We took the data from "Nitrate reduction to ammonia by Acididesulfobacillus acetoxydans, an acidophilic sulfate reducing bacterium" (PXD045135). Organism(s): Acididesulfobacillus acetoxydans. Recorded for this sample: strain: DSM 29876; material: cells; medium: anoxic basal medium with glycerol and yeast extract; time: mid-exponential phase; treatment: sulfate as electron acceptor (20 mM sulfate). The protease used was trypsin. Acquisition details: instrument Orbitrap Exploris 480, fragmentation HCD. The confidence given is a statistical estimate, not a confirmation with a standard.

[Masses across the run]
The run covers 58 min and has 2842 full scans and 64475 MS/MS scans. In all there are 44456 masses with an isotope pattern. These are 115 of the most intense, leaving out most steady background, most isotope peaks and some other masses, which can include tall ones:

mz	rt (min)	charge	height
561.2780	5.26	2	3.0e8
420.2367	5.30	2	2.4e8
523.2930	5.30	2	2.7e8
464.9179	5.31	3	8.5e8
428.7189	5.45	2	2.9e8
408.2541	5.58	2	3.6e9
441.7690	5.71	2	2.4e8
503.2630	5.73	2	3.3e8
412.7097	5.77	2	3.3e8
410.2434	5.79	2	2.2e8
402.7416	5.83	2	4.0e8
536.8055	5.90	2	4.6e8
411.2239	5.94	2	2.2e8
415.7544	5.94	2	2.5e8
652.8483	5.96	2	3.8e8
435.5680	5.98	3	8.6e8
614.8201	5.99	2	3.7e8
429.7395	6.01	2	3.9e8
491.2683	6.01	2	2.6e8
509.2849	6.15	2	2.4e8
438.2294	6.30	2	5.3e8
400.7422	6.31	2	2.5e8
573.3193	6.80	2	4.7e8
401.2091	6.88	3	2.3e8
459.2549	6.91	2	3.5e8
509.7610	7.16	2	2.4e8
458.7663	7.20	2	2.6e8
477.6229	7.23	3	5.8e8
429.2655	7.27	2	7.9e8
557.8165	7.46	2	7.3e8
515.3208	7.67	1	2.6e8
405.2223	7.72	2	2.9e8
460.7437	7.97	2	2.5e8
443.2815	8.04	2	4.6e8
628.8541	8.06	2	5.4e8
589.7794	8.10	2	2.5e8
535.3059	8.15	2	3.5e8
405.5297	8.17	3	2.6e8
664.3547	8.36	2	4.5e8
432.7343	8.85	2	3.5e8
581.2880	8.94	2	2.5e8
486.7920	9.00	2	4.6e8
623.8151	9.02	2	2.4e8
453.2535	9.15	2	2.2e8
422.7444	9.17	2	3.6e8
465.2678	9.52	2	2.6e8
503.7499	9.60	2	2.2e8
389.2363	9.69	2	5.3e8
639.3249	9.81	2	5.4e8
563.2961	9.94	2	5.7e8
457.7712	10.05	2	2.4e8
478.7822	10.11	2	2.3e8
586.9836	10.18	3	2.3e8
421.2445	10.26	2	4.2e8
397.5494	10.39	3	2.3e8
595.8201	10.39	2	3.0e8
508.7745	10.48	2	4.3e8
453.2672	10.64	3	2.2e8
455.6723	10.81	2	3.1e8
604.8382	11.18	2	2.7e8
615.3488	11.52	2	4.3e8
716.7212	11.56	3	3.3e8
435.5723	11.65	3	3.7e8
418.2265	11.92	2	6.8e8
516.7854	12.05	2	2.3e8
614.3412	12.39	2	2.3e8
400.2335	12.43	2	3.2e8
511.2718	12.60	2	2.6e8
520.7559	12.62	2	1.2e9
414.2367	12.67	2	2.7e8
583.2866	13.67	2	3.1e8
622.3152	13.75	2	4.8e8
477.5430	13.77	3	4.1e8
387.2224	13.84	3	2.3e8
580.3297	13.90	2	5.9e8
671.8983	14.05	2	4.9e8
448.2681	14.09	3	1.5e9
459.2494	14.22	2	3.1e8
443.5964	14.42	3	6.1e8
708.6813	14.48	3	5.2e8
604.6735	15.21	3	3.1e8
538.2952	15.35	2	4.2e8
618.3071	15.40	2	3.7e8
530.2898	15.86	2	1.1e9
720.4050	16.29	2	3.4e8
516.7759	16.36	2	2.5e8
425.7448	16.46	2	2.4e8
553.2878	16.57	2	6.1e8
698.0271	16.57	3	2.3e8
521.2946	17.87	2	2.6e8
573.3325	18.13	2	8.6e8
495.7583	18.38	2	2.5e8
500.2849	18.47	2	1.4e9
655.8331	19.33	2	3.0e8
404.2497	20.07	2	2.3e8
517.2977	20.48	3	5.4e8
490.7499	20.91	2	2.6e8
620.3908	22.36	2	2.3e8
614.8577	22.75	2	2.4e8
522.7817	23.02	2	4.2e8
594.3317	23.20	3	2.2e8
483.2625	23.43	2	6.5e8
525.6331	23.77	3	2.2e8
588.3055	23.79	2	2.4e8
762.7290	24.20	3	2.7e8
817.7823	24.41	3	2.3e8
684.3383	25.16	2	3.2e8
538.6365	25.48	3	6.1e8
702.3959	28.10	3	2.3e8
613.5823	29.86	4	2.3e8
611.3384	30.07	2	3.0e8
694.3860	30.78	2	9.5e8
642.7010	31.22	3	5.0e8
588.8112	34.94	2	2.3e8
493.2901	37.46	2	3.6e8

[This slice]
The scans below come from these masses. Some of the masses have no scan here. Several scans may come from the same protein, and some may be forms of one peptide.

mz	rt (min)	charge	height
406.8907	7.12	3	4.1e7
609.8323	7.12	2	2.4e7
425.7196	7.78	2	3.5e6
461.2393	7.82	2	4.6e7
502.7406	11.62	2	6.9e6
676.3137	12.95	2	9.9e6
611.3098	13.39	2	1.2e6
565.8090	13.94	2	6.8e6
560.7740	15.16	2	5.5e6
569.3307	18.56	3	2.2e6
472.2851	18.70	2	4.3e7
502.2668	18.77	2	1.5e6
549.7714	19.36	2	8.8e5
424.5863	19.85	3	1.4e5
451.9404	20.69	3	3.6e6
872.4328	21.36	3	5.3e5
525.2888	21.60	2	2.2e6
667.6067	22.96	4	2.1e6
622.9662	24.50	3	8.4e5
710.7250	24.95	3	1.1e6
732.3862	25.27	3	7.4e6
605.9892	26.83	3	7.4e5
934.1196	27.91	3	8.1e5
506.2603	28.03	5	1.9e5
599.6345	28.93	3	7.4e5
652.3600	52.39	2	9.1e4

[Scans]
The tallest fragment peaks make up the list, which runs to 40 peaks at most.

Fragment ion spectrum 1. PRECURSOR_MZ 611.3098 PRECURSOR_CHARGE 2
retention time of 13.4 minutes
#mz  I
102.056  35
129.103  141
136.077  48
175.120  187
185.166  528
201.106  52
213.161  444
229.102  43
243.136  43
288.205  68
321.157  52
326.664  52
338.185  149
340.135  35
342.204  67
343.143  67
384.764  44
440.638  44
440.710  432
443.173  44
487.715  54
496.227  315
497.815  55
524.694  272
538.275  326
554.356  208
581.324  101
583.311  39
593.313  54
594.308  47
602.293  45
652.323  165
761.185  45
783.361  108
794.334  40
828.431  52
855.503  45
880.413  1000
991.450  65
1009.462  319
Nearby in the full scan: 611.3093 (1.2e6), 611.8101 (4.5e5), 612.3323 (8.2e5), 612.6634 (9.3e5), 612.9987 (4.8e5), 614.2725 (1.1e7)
Labelled peaks: y1+ (175.120), y4+ (538.275), y5+ (652.323), y5++ (326.664), y6+ (783.361), y7+ (880.413), y7++ (440.710), y8+ (1009.462), b2+ (213.161), b3+ (342.204), y8-H2O+ (991.450), y8-H2O++ (496.227), a2+ (185.166), internal PM-CO (201.106), internal PM (229.102), internal LE (243.136), internal PMN (343.143), immonium E (102.056)
Sequences that fit:
1. VLEPMNPHER | 0.99
Source protein: RNA-binding protein KhpB (khpB, A0A8S0W1S5)

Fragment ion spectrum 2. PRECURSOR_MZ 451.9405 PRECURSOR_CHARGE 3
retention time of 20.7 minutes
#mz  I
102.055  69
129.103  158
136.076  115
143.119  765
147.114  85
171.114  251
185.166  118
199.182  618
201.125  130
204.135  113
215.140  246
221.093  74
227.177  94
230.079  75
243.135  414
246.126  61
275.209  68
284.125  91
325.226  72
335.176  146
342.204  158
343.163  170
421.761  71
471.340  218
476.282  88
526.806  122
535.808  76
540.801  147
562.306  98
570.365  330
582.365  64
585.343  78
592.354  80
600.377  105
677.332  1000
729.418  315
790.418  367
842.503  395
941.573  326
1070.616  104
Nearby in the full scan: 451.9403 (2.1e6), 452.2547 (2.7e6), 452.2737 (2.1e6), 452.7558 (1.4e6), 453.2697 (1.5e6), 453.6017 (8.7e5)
Labelled peaks: y1+ (147.114), y2+ (275.209), y5+ (600.377), y6+ (729.418), y7+ (842.503), y8+ (941.573), y9+ (1070.616), y9++ (535.808), y10++ (592.354), b2+ (171.114), y1-H2O+ (129.103), y5-H2O+ (582.365), y9-H2O++ (526.806), a2+ (143.119), internal PVK (325.226), internal VIE (342.204), immonium E (102.055)
Sequences that fit:
1. AVIEVLEEPVKK | 0.99
Source protein: RNA-binding protein KhpB (khpB, A0A8S0W1S5)

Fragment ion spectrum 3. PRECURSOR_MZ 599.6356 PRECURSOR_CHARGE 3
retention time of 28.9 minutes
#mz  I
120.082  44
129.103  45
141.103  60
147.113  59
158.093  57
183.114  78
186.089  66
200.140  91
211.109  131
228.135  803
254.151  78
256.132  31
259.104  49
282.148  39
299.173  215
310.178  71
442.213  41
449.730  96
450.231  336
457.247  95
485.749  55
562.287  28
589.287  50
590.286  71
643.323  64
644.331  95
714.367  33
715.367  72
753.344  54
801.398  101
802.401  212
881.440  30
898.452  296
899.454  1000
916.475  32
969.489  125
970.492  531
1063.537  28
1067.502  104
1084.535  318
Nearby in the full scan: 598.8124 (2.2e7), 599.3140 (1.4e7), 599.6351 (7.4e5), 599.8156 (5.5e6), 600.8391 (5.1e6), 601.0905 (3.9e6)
Labelled peaks: none made
Sequences that fit: unidentified
A peptide near this m/z would explain some peaks: INAPSAWFYK, 2+, precursor 598.81. Ions: y1+ (147.113), b2+ (228.135), b3+ (299.173), y2+ (310.178), y3+ (457.247), y4+ (643.323), y6+ (801.398), y7+ (898.452), y8+ (969.489)

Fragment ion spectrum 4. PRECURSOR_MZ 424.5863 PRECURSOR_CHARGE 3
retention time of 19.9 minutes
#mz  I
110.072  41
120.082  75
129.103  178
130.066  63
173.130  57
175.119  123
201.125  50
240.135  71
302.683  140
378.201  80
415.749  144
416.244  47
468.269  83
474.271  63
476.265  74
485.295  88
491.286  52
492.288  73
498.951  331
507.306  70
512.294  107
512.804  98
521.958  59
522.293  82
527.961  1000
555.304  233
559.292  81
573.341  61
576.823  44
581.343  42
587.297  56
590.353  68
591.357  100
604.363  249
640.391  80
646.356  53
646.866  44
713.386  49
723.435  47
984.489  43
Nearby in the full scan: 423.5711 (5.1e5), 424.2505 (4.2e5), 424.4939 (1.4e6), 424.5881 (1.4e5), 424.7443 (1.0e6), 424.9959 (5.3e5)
Labelled peaks: none made
Sequences that fit: unknown

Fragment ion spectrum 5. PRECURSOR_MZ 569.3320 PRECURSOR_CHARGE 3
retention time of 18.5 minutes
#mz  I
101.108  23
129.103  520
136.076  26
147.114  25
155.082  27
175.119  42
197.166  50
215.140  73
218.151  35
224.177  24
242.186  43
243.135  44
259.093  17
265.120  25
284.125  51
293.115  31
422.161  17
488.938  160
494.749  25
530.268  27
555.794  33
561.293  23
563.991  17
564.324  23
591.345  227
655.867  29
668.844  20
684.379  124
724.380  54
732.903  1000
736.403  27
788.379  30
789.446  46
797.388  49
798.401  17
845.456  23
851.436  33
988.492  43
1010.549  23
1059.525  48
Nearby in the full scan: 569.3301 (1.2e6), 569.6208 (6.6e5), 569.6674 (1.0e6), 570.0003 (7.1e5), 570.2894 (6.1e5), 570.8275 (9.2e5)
Labelled peaks: y1+ (147.114), y10++ (555.794), y14++ (732.903), y14+++ (488.938), y15++ (789.446), b2+ (242.186), y1-H2O+ (129.103), b2-H2O+ (224.177), a1+ (101.108)
Sequences that fit:
1. KLAVIAIGGNSLIRDK, carrying a potassium ion in place of a proton (+37.956 Da) at an undetermined site | 0.40
Source protein: Carbamate kinase (DEACI_0288, A0A8S0XD03), if the peptide is right

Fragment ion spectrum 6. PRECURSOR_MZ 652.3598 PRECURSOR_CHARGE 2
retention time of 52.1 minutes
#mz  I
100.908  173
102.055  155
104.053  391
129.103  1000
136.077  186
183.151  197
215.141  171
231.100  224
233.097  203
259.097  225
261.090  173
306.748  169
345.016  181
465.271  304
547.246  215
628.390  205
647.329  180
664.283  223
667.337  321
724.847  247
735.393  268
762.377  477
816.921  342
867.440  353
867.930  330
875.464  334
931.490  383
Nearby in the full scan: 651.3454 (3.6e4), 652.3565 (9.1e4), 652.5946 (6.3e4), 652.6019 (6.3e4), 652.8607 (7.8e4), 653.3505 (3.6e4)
Labelled peaks: none made
Sequences that fit: unassigned

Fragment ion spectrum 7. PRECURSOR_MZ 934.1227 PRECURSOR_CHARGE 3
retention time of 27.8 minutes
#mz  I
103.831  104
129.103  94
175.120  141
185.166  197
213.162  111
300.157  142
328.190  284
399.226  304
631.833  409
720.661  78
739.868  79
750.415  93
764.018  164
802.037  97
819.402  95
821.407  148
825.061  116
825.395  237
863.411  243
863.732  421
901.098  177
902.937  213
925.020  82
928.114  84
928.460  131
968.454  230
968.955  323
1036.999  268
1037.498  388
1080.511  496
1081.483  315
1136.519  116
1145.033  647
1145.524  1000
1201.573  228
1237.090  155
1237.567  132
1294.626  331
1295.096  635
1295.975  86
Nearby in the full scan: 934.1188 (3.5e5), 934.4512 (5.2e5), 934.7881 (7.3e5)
Labelled peaks: y1+ (175.120), y6+ (750.415), y11++ (631.833), y13++ (739.868), y14++ (821.407), y15++ (902.937), y17++ (1036.999), y18++ (1080.511), y19++ (1145.033), y20++ (1201.573), y21++ (1237.090), y21+++ (825.061), y23+++ (901.098), b2+ (213.162), b3+ (328.190), b4+ (399.226), b17++ (968.454), y19-NH3++ (1136.519), b19-H2O++ (1081.483), a2+ (185.166), precursor-H2O+++ (928.114), precursor-NH3+++ (928.460), internal LDA (300.157), y21+++ isotope (825.395), b17++ isotope (968.955), y17++ isotope (1037.498)
Sequences that fit:
1. VLDAIESHMYYSEPGRSDEAVYLR | 0.99
Source protein: HD/PDEase domain protein (DEACI_2523, A0A8S0VXF6)

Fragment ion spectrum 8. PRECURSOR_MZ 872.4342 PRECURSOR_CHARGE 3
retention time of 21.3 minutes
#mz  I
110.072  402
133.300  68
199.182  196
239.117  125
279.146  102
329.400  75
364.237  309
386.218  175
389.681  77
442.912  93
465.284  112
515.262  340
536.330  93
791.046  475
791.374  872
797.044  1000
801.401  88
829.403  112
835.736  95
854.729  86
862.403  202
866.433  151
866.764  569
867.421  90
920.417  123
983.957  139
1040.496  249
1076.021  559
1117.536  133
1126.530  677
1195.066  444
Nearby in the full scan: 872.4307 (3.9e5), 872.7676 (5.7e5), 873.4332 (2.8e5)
Labelled peaks: y3+ (386.218), y4+ (515.262), y15++ (862.403), y17++ (983.957), y18++ (1040.496), y19++ (1076.021), y20++ (1126.530), y21++ (1195.066), y21+++ (797.044), b3+ (364.237), b4+ (465.284), b5+ (536.330), y20-H2O++ (1117.536), a2+ (199.182), precursor-H2O+++ (866.433), precursor-NH3+++ (866.764), internal HT (239.117), immonium H (110.072)
Sequences that fit:
1. IIHTALQDESRISTFSEGDEPNR | 0.90
Source protein: RNA-binding protein KhpB (khpB, A0A8S0W1S5)

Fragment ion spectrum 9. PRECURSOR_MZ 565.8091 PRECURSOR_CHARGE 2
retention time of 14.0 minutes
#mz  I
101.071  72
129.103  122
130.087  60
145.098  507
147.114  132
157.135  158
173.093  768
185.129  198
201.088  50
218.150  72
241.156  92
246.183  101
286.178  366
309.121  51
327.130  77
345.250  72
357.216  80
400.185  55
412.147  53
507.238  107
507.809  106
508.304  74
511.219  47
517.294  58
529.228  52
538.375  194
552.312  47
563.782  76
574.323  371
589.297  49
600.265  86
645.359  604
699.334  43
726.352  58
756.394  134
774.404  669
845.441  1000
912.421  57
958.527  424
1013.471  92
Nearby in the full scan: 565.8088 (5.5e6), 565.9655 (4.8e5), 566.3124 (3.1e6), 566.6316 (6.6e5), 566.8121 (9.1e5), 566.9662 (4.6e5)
Labelled peaks: y1+ (147.114), y2+ (246.183), y3+ (345.250), y6+ (574.323), y7+ (645.359), y8+ (774.404), y9+ (845.441), y10+ (958.527), b2+ (173.093), b3+ (286.178), b4+ (357.216), y1-H2O+ (129.103), y1-NH3+ (130.087), y8-H2O+ (756.394), a2+ (145.098), internal AL-CO (157.135), internal AL (185.129), internal AE (201.088)
Sequences that fit:
1. TALAEAGGDVVK | 0.99
Source protein: UBA-like (DEACI_1283, A0A8S0Y4Z3)
Probably co-isolated: QGGTLLITADHGNAEAK, 3+, precursor 565.96. Ions: y2+ (218.150), y6+ (589.297), y7+ (726.352), y9+ (912.421), y10+ (1013.471)

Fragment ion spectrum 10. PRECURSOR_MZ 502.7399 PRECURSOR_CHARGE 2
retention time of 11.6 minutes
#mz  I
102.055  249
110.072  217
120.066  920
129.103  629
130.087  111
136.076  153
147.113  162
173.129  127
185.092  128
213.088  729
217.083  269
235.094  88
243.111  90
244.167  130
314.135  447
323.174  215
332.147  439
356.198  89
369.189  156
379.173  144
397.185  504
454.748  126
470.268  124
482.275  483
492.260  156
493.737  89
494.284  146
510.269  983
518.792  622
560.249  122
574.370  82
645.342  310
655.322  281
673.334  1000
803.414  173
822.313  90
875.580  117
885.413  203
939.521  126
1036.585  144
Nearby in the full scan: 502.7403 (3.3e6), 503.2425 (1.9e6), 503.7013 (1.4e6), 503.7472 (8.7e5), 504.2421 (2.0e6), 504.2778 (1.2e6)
Labelled peaks: y1+ (120.066), y2+ (235.094), y3+ (332.147), b4+ (397.185), b5+ (510.269), b6+ (673.334), b8+ (885.413), y1-H2O+ (102.055), y2-H2O+ (217.083), y3-H2O+ (314.135), b4-H2O+ (379.173), b5-H2O+ (492.260), b6-H2O+ (655.322), a4+ (369.189), a5+ (482.275), a6+ (645.342), precursor-H2O++ (493.737), internal PD-CO (185.092), internal PD (213.088), immonium H (110.072), immonium Y (136.076)
Sequences that fit:
1. TGTHIYPDT | 0.99
Source protein: Carbamate kinase (DEACI_0288, A0A8S0XD03)

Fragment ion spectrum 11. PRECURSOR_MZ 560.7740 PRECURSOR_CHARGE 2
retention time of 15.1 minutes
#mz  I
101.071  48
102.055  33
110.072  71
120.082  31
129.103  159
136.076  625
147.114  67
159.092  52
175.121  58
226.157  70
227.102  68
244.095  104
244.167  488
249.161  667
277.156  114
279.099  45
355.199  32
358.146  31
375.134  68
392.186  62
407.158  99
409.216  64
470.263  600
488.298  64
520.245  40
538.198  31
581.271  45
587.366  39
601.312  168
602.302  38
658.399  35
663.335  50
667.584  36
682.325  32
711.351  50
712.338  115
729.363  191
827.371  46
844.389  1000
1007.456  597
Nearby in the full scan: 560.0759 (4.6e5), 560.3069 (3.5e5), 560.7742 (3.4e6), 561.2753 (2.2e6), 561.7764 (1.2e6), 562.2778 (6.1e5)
Labelled peaks: y1+ (147.114), y2+ (244.167), y4+ (470.263), y6+ (729.363), y7+ (844.389), y8+ (1007.456), b2+ (277.156), b3+ (392.186), b4+ (520.245), y1-H2O+ (129.103), y2-H2O+ (226.157), y3-H2O+ (355.199), y6-H2O+ (711.351), y6-NH3+ (712.338), y7-NH3+ (827.371), a2+ (249.161), internal PE (227.102), internal DQ (244.095), internal YD (279.099), internal MPE (358.146), internal DQM (375.134), internal YDQ (407.158), internal YDQM (538.198), immonium Q (101.071), immonium E (102.055), immonium Y (136.076)
Sequences that fit:
1. IYDQMPEPK | 0.99
Source protein: NADH-quinone oxidoreductase subunit B (nuoB, A0A8S0VY75)

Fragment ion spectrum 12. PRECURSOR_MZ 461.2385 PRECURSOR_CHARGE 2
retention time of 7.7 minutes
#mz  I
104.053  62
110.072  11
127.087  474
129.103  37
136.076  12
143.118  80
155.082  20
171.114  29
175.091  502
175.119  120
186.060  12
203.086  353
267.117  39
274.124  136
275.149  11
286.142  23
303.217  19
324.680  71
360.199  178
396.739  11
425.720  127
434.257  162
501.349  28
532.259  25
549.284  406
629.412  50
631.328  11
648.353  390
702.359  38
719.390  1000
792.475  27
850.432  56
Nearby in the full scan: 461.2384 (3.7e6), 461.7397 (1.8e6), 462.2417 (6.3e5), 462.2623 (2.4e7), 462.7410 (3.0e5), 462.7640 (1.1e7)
Labelled peaks: y1+ (175.119), y2+ (303.217), y3+ (434.257), y4+ (549.284), y4++ (275.149), y5+ (648.353), y5++ (324.680), y6+ (719.390), y6++ (360.199), y7+ (850.432), y7++ (425.720), b2+ (203.086), b3+ (274.124), y4-NH3+ (532.259), y5-NH3+ (631.328), y6-NH3+ (702.359), a2+ (175.091), internal AV-CO (143.118), internal AV (171.114), internal AVD (286.142), immonium M (104.053)
Sequences that fit:
1. AMAVDMKR | 0.99
Source protein: 2-isopropylmalate synthase 2 (DEACI_2848, A0A8S0VXX2)

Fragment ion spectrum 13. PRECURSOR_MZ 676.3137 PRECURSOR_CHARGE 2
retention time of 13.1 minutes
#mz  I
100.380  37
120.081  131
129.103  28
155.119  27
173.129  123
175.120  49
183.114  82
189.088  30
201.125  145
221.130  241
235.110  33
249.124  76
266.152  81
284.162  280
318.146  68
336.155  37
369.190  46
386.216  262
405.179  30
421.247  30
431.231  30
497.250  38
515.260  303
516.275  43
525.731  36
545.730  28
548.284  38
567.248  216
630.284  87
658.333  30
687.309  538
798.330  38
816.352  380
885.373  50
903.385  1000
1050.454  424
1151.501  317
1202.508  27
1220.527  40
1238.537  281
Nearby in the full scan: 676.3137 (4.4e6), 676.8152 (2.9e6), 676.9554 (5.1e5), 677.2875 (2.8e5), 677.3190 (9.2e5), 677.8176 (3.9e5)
Labelled peaks: y1+ (175.120), y3+ (386.216), y4+ (515.260), y5+ (630.284), y6+ (687.309), y7+ (816.352), y8+ (903.385), y9+ (1050.454), y9++ (525.731), y10+ (1151.501), y11+ (1238.537), b2+ (201.125), y3-NH3+ (369.190), y4-H2O+ (497.250), y8-H2O+ (885.373), y10-H2O++ (567.248), y11-H2O+ (1220.527), b2-H2O+ (183.114), b3-H2O+ (284.162), b4-H2O+ (431.231), a2+ (173.129), internal ST (189.088), internal TF-CO (221.130), internal FS (235.110), internal TF (249.124), internal STF-H2O (318.146), internal STF (336.155), immonium F (120.081)
Sequences that fit:
1. ISTFSEGDEPNR | 0.99
Source protein: RNA-binding protein KhpB (khpB, A0A8S0W1S5)

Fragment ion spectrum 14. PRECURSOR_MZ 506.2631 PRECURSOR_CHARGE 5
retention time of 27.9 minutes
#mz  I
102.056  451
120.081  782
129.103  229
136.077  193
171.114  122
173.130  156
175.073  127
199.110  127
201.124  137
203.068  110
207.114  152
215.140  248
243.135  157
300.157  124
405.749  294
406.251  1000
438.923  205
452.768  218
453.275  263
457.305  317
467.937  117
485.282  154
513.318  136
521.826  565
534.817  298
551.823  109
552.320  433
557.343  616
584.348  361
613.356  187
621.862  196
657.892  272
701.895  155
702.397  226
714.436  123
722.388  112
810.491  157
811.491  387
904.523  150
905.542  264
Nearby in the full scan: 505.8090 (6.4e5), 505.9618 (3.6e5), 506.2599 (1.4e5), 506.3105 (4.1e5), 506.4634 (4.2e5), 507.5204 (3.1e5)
Labelled peaks: y7++ (457.305), y8++ (521.826), y9++ (557.343), y10++ (621.862), y8-NH3++ (513.318), y10-NH3++ (613.356), a2+ (207.114), immonium E (102.056), immonium F (120.081), immonium Y (136.077)
Sequences that fit:
1. FSEYGKEISDEEAEELLKRVR | 0.60
Source protein: 2-isopropylmalate synthase 2 (DEACI_2848, A0A8S0VXX2), if the peptide is right

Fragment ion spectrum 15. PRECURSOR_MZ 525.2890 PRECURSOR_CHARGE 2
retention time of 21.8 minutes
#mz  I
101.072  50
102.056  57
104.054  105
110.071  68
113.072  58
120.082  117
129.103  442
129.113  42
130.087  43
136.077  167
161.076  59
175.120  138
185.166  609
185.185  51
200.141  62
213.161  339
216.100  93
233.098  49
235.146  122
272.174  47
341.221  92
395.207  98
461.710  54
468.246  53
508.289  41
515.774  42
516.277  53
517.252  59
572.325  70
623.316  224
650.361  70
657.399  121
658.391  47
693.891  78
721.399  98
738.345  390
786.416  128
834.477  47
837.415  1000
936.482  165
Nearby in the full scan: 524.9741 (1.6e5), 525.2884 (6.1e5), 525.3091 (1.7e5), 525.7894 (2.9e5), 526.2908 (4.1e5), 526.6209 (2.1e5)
Labelled peaks: y1+ (175.120), y3+ (395.207), y5+ (623.316), y6+ (738.345), y7+ (837.415), y8+ (936.482), b2+ (213.161), a2+ (185.166), precursor-H2O++ (516.277), immonium E (102.056), immonium R (129.113), immonium Y (136.077)
Sequences that fit:
1. IVVDVEGYR | 0.99
Source protein: RNA-binding protein KhpB (khpB, A0A8S0W1S5)

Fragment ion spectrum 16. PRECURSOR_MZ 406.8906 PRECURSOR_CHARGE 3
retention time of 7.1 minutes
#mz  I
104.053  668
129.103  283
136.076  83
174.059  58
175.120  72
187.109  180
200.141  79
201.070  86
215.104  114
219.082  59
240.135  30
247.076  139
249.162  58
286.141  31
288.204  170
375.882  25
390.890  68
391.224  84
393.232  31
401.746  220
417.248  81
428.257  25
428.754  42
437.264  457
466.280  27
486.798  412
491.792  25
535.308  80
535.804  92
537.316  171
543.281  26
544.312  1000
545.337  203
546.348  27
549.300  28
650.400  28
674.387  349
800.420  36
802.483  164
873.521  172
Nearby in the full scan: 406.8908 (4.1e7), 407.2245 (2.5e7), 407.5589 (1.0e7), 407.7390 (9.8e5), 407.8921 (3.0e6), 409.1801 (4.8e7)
Labelled peaks: y1+ (175.120), y2+ (288.204), y3+ (417.248), y5+ (674.387), y6+ (802.483), y6++ (401.746), y7+ (873.521), y7++ (437.264), y8++ (486.798), y9++ (544.312), b2+ (247.076), y6-NH3++ (393.232), y7-H2O++ (428.257), y7-NH3++ (428.754), y9-H2O++ (535.308), y9-NH3++ (535.804), a2+ (219.082), internal DV-CO (187.109), internal AK (200.141), internal DV (215.104), internal DVA (286.141), immonium M (104.053)
Sequences that fit:
1. MDVAKEKELR | 0.99
Source protein: NADH-quinone oxidoreductase subunit B (nuoB, A0A8S0VY75)

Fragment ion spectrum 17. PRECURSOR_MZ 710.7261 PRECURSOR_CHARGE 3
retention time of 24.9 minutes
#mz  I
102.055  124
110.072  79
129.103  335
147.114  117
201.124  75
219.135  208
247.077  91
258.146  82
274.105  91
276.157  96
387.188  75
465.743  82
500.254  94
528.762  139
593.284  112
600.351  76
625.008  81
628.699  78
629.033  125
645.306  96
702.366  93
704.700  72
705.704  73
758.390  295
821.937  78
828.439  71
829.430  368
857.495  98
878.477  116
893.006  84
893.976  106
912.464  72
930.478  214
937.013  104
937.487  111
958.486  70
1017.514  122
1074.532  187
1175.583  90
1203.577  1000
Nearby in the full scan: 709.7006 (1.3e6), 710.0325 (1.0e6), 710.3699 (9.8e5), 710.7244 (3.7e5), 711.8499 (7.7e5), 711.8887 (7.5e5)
Relative to scan 16, this peptide measures about 911.51 Da heavier. Shared peaks include scan 16's b2+. Moved by the same mass, divided by the ion's charge: that scan's y6++ to 857.495 (y14++ here), y7++ to 893.006 (y15++ here).
Labelled peaks: y1+ (147.114), y2+ (276.157), y10++ (600.351), y14++ (857.495), y15++ (893.006), y16+++ (628.699), b2+ (247.077), b14++ (821.937), b15++ (878.477), y1-H2O+ (129.103), y2-H2O+ (258.146), immonium E (102.055), y16+++ isotope (629.033)
Sequences that fit:
1. MDVAKEKELREAELLVEK | 0.90
Source protein: NADH-quinone oxidoreductase subunit B (nuoB, A0A8S0VY75)
Probably co-isolated: MREDLLATSGELS, 2+, precursor 711.35. Ions: y2+ (219.135), y6+ (593.284), b5+ (645.306), b6+ (758.390), b7+ (829.430), b8+ (930.478), b9+ (1017.514), b10+ (1074.532), b11+ (1203.577)

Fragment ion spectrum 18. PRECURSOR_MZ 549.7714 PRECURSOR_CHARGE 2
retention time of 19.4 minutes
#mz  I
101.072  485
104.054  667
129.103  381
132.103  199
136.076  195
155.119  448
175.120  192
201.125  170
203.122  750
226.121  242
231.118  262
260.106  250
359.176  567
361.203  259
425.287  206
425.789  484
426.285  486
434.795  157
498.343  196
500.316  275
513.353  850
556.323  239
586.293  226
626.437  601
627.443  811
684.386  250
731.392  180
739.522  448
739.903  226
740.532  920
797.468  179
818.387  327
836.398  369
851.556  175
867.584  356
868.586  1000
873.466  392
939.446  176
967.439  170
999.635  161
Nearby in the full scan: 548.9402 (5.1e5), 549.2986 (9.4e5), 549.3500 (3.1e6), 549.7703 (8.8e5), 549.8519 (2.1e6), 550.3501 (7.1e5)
Labelled peaks: y1+ (132.103), b5+ (586.293), b7+ (836.398), b8+ (967.439), b7-H2O+ (818.387), immonium Q (101.072), immonium M (104.054), immonium Y (136.076)
Sequences that fit:
1. RQTAEYSMI | 0.90
Source protein: HD/PDEase domain protein (DEACI_2523, A0A8S0VXF6)
Probably co-isolated: VMQILPIRK, 2+, precursor 549.35. Ions: b2+ (231.118), b3+ (359.176), y4+ (513.353), y5+ (626.437), y6+ (739.522)

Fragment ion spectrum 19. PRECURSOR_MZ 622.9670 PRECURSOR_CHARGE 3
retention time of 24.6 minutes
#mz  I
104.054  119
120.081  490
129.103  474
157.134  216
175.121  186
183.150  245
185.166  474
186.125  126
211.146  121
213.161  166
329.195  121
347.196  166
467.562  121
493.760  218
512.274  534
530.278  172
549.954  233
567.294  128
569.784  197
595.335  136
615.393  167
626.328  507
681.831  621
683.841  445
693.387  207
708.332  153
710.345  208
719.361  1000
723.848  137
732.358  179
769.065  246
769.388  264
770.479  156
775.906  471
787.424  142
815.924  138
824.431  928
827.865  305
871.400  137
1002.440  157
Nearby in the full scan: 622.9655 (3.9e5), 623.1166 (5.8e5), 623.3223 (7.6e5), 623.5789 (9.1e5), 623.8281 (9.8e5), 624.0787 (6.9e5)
Labelled peaks: y1+ (175.121), y3+ (329.195), y6+ (708.332), y7+ (871.400), y8+ (1002.440), y14++ (827.865), b2+ (213.161), a2+ (185.166), immonium M (104.054)
Sequences that fit:
1. VLDAIESHMYYSEPGR | 0.90
Source protein: HD/PDEase domain protein (DEACI_2523, A0A8S0VXF6)

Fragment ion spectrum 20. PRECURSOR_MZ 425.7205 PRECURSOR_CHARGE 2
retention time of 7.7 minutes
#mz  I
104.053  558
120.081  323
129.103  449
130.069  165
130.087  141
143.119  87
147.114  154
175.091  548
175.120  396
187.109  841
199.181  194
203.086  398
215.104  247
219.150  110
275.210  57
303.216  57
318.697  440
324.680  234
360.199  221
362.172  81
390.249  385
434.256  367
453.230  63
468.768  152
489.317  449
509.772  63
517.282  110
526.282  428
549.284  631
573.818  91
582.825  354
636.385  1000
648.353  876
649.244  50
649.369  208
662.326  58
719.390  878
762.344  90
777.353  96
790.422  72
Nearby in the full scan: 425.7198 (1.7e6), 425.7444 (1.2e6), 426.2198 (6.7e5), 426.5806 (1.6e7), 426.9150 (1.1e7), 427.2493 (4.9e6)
Relative to scan 12, this peptide measures about 71.04 Da lighter. The peaks in common include that scan's y1+, y2+, y3+, y4+, y5+, y5++, y6+ and y6++. Shifted by that mass: that scan's b3+ to 203.086 (b2+ here).
Labelled peaks: y1+ (175.120), y2+ (303.216), y3+ (434.256), y4+ (549.284), y5+ (648.353), y5++ (324.680), y6+ (719.390), y6++ (360.199), b2+ (203.086), a2+ (175.091), internal VD-CO (187.109), internal VD (215.104), immonium M (104.053)
Sequences that fit:
1. MAVDMKR | 0.99
Source protein: 2-isopropylmalate synthase 2 (DEACI_2848, A0A8S0VXX2)

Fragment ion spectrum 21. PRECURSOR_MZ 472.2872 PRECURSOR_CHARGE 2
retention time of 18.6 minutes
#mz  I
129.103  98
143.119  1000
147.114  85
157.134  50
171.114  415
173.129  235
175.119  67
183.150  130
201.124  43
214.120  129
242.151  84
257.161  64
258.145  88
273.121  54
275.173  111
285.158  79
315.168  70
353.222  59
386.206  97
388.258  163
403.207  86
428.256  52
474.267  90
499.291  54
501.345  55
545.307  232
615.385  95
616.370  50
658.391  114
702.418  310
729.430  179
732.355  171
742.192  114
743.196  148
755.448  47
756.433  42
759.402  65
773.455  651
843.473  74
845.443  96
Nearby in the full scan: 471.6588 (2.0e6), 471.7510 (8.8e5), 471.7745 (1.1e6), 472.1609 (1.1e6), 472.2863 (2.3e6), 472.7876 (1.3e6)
Labelled peaks: y1+ (147.114), y2+ (275.173), y3+ (388.258), y4+ (501.345), y5+ (615.385), y6+ (702.418), y7+ (773.455), b2+ (171.114), b3+ (242.151), y1-H2O+ (129.103), y2-H2O+ (257.161), y2-NH3+ (258.145), y7-H2O+ (755.448), y7-NH3+ (756.433), a2+ (143.119), internal ASN (273.121), internal SNI (315.168), internal LASN (386.206), internal SNIL (428.256)
Sequences that fit:
1. GLASNILQK | 0.99
Source protein: HD/PDEase domain protein (DEACI_2523, A0A8S0VXF6)

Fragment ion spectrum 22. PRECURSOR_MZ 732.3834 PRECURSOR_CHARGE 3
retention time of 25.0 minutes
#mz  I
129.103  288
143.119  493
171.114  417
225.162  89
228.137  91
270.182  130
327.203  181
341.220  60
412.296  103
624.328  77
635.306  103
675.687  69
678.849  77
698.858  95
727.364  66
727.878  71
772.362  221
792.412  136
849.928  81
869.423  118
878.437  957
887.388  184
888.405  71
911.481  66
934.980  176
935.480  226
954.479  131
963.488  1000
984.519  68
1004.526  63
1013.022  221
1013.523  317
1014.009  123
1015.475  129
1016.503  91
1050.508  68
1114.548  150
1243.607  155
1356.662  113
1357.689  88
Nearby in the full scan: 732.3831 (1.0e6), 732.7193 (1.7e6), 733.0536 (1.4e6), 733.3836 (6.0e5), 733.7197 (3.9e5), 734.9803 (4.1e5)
Labelled peaks: y6+ (635.306), y7+ (772.362), y8+ (887.388), y9+ (1015.475), y10+ (1114.548), y11+ (1243.607), y12+ (1356.662), y12++ (678.849), y14++ (792.412), y15++ (849.928), y16++ (878.437), y17++ (934.980), y18++ (963.488), y19++ (1013.022), y19+++ (675.687), b2+ (171.114), b3+ (270.182), b4+ (327.203), y1-H2O+ (129.103), y16-H2O++ (869.423), y18-H2O++ (954.479), y19-NH3++ (1004.526), b20-NH3++ (1016.503), a2+ (143.119), internal NL (228.137), internal NLL (341.220), y17++ isotope (935.480), y19++ isotope (1013.523)
Sequences that fit:
1. GLVGLGDNLLEVKDHGEQSSK | 0.99
Source protein: CRISPR system Cmr subunit Cmr4 (DEACI_0430, A0A8S0VYA5)

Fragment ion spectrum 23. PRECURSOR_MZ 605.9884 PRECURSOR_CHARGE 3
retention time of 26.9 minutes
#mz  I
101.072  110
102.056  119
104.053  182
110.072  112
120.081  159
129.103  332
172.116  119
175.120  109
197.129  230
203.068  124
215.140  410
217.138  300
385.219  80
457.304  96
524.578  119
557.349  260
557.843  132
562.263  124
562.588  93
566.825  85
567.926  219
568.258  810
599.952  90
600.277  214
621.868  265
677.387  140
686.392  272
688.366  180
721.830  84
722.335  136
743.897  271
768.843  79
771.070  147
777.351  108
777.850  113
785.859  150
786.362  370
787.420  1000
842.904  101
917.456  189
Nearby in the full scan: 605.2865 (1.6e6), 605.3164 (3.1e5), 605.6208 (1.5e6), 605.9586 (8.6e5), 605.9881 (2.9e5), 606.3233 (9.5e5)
Labelled peaks: y1+ (175.120), y7++ (457.304), y9++ (557.349), y10++ (621.868), y11++ (686.392), y12++ (743.897), y13++ (787.420), y11-H2O++ (677.387), a1+ (102.056), a2+ (215.140)
Sequences that fit:
1. EISDEEAEELLKRVR | 0.99
Source protein: 2-isopropylmalate synthase 2 (DEACI_2848, A0A8S0VXX2)

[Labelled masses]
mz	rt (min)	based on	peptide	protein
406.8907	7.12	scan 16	MDVAKEKELR	nuoB
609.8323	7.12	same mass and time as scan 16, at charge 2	MDVAKEKELR	nuoB
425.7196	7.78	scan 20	MAVDMKR	2-isopropylmalate synthase 2 (A0A8S0VXX2)
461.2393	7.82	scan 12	AMAVDMKR	2-isopropylmalate synthase 2 (A0A8S0VXX2)
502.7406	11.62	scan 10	TGTHIYPDT	Carbamate kinase (A0A8S0XD03)
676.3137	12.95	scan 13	ISTFSEGDEPNR	khpB
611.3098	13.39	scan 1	VLEPMNPHER	khpB
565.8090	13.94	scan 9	TALAEAGGDVVK	UBA-like (A0A8S0Y4Z3)
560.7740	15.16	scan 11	IYDQMPEPK	nuoB
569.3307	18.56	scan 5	KLAVIAIGGNSLIRDK + a potassium ion in place of a proton (+37.956 Da) (site open) (only a guess)	Carbamate kinase (A0A8S0XD03), if the peptide is right
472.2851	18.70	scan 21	GLASNILQK	HD/PDEase domain protein (A0A8S0VXF6)
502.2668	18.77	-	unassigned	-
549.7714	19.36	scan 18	RQTAEYSMI	HD/PDEase domain protein (A0A8S0VXF6)
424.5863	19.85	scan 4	unassigned	-
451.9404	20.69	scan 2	AVIEVLEEPVKK	khpB
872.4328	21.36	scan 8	IIHTALQDESRISTFSEGDEPNR	khpB
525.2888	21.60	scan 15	IVVDVEGYR	khpB
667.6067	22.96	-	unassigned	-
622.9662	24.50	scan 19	VLDAIESHMYYSEPGR	HD/PDEase domain protein (A0A8S0VXF6)
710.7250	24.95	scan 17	MDVAKEKELREAELLVEK	nuoB
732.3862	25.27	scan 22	GLVGLGDNLLEVKDHGEQSSK	CRISPR system Cmr subunit Cmr4 (A0A8S0VYA5)
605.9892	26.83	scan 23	EISDEEAEELLKRVR	2-isopropylmalate synthase 2 (A0A8S0VXX2)
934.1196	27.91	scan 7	VLDAIESHMYYSEPGRSDEAVYLR	HD/PDEase domain protein (A0A8S0VXF6)
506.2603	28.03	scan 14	FSEYGKEISDEEAEELLKRVR (uncertain)	2-isopropylmalate synthase 2 (A0A8S0VXX2), if the peptide is right
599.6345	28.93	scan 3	unassigned	-
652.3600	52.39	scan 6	unassigned	-

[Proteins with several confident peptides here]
- Scans 1, 2, 8, 13 and 15: 5 peptides of RNA-binding protein KhpB (khpB, A0A8S0W1S5). These scans cover residues 29-40, 132-140, 166-175 and 177-199 of its 211 residues.
- Scans 7, 18, 19 and 21: 4 peptides of HD/PDEase domain protein (DEACI_2523, A0A8S0VXF6). These scans cover residues 74-82, 93-116 and 188-196 of its 196 residues.
- Scans 11, 16 and 17: 3 peptides of NADH-quinone oxidoreductase subunit B (nuoB, A0A8S0VY75). These scans cover residues 1-18 and 96-104 of its 173 residues.
- Scans 12, 20 and 23: 3 peptides of 2-isopropylmalate synthase 2 (DEACI_2848, A0A8S0VXX2). These scans cover residues 369-391 of its 409 residues. Scan 14 may belong here too.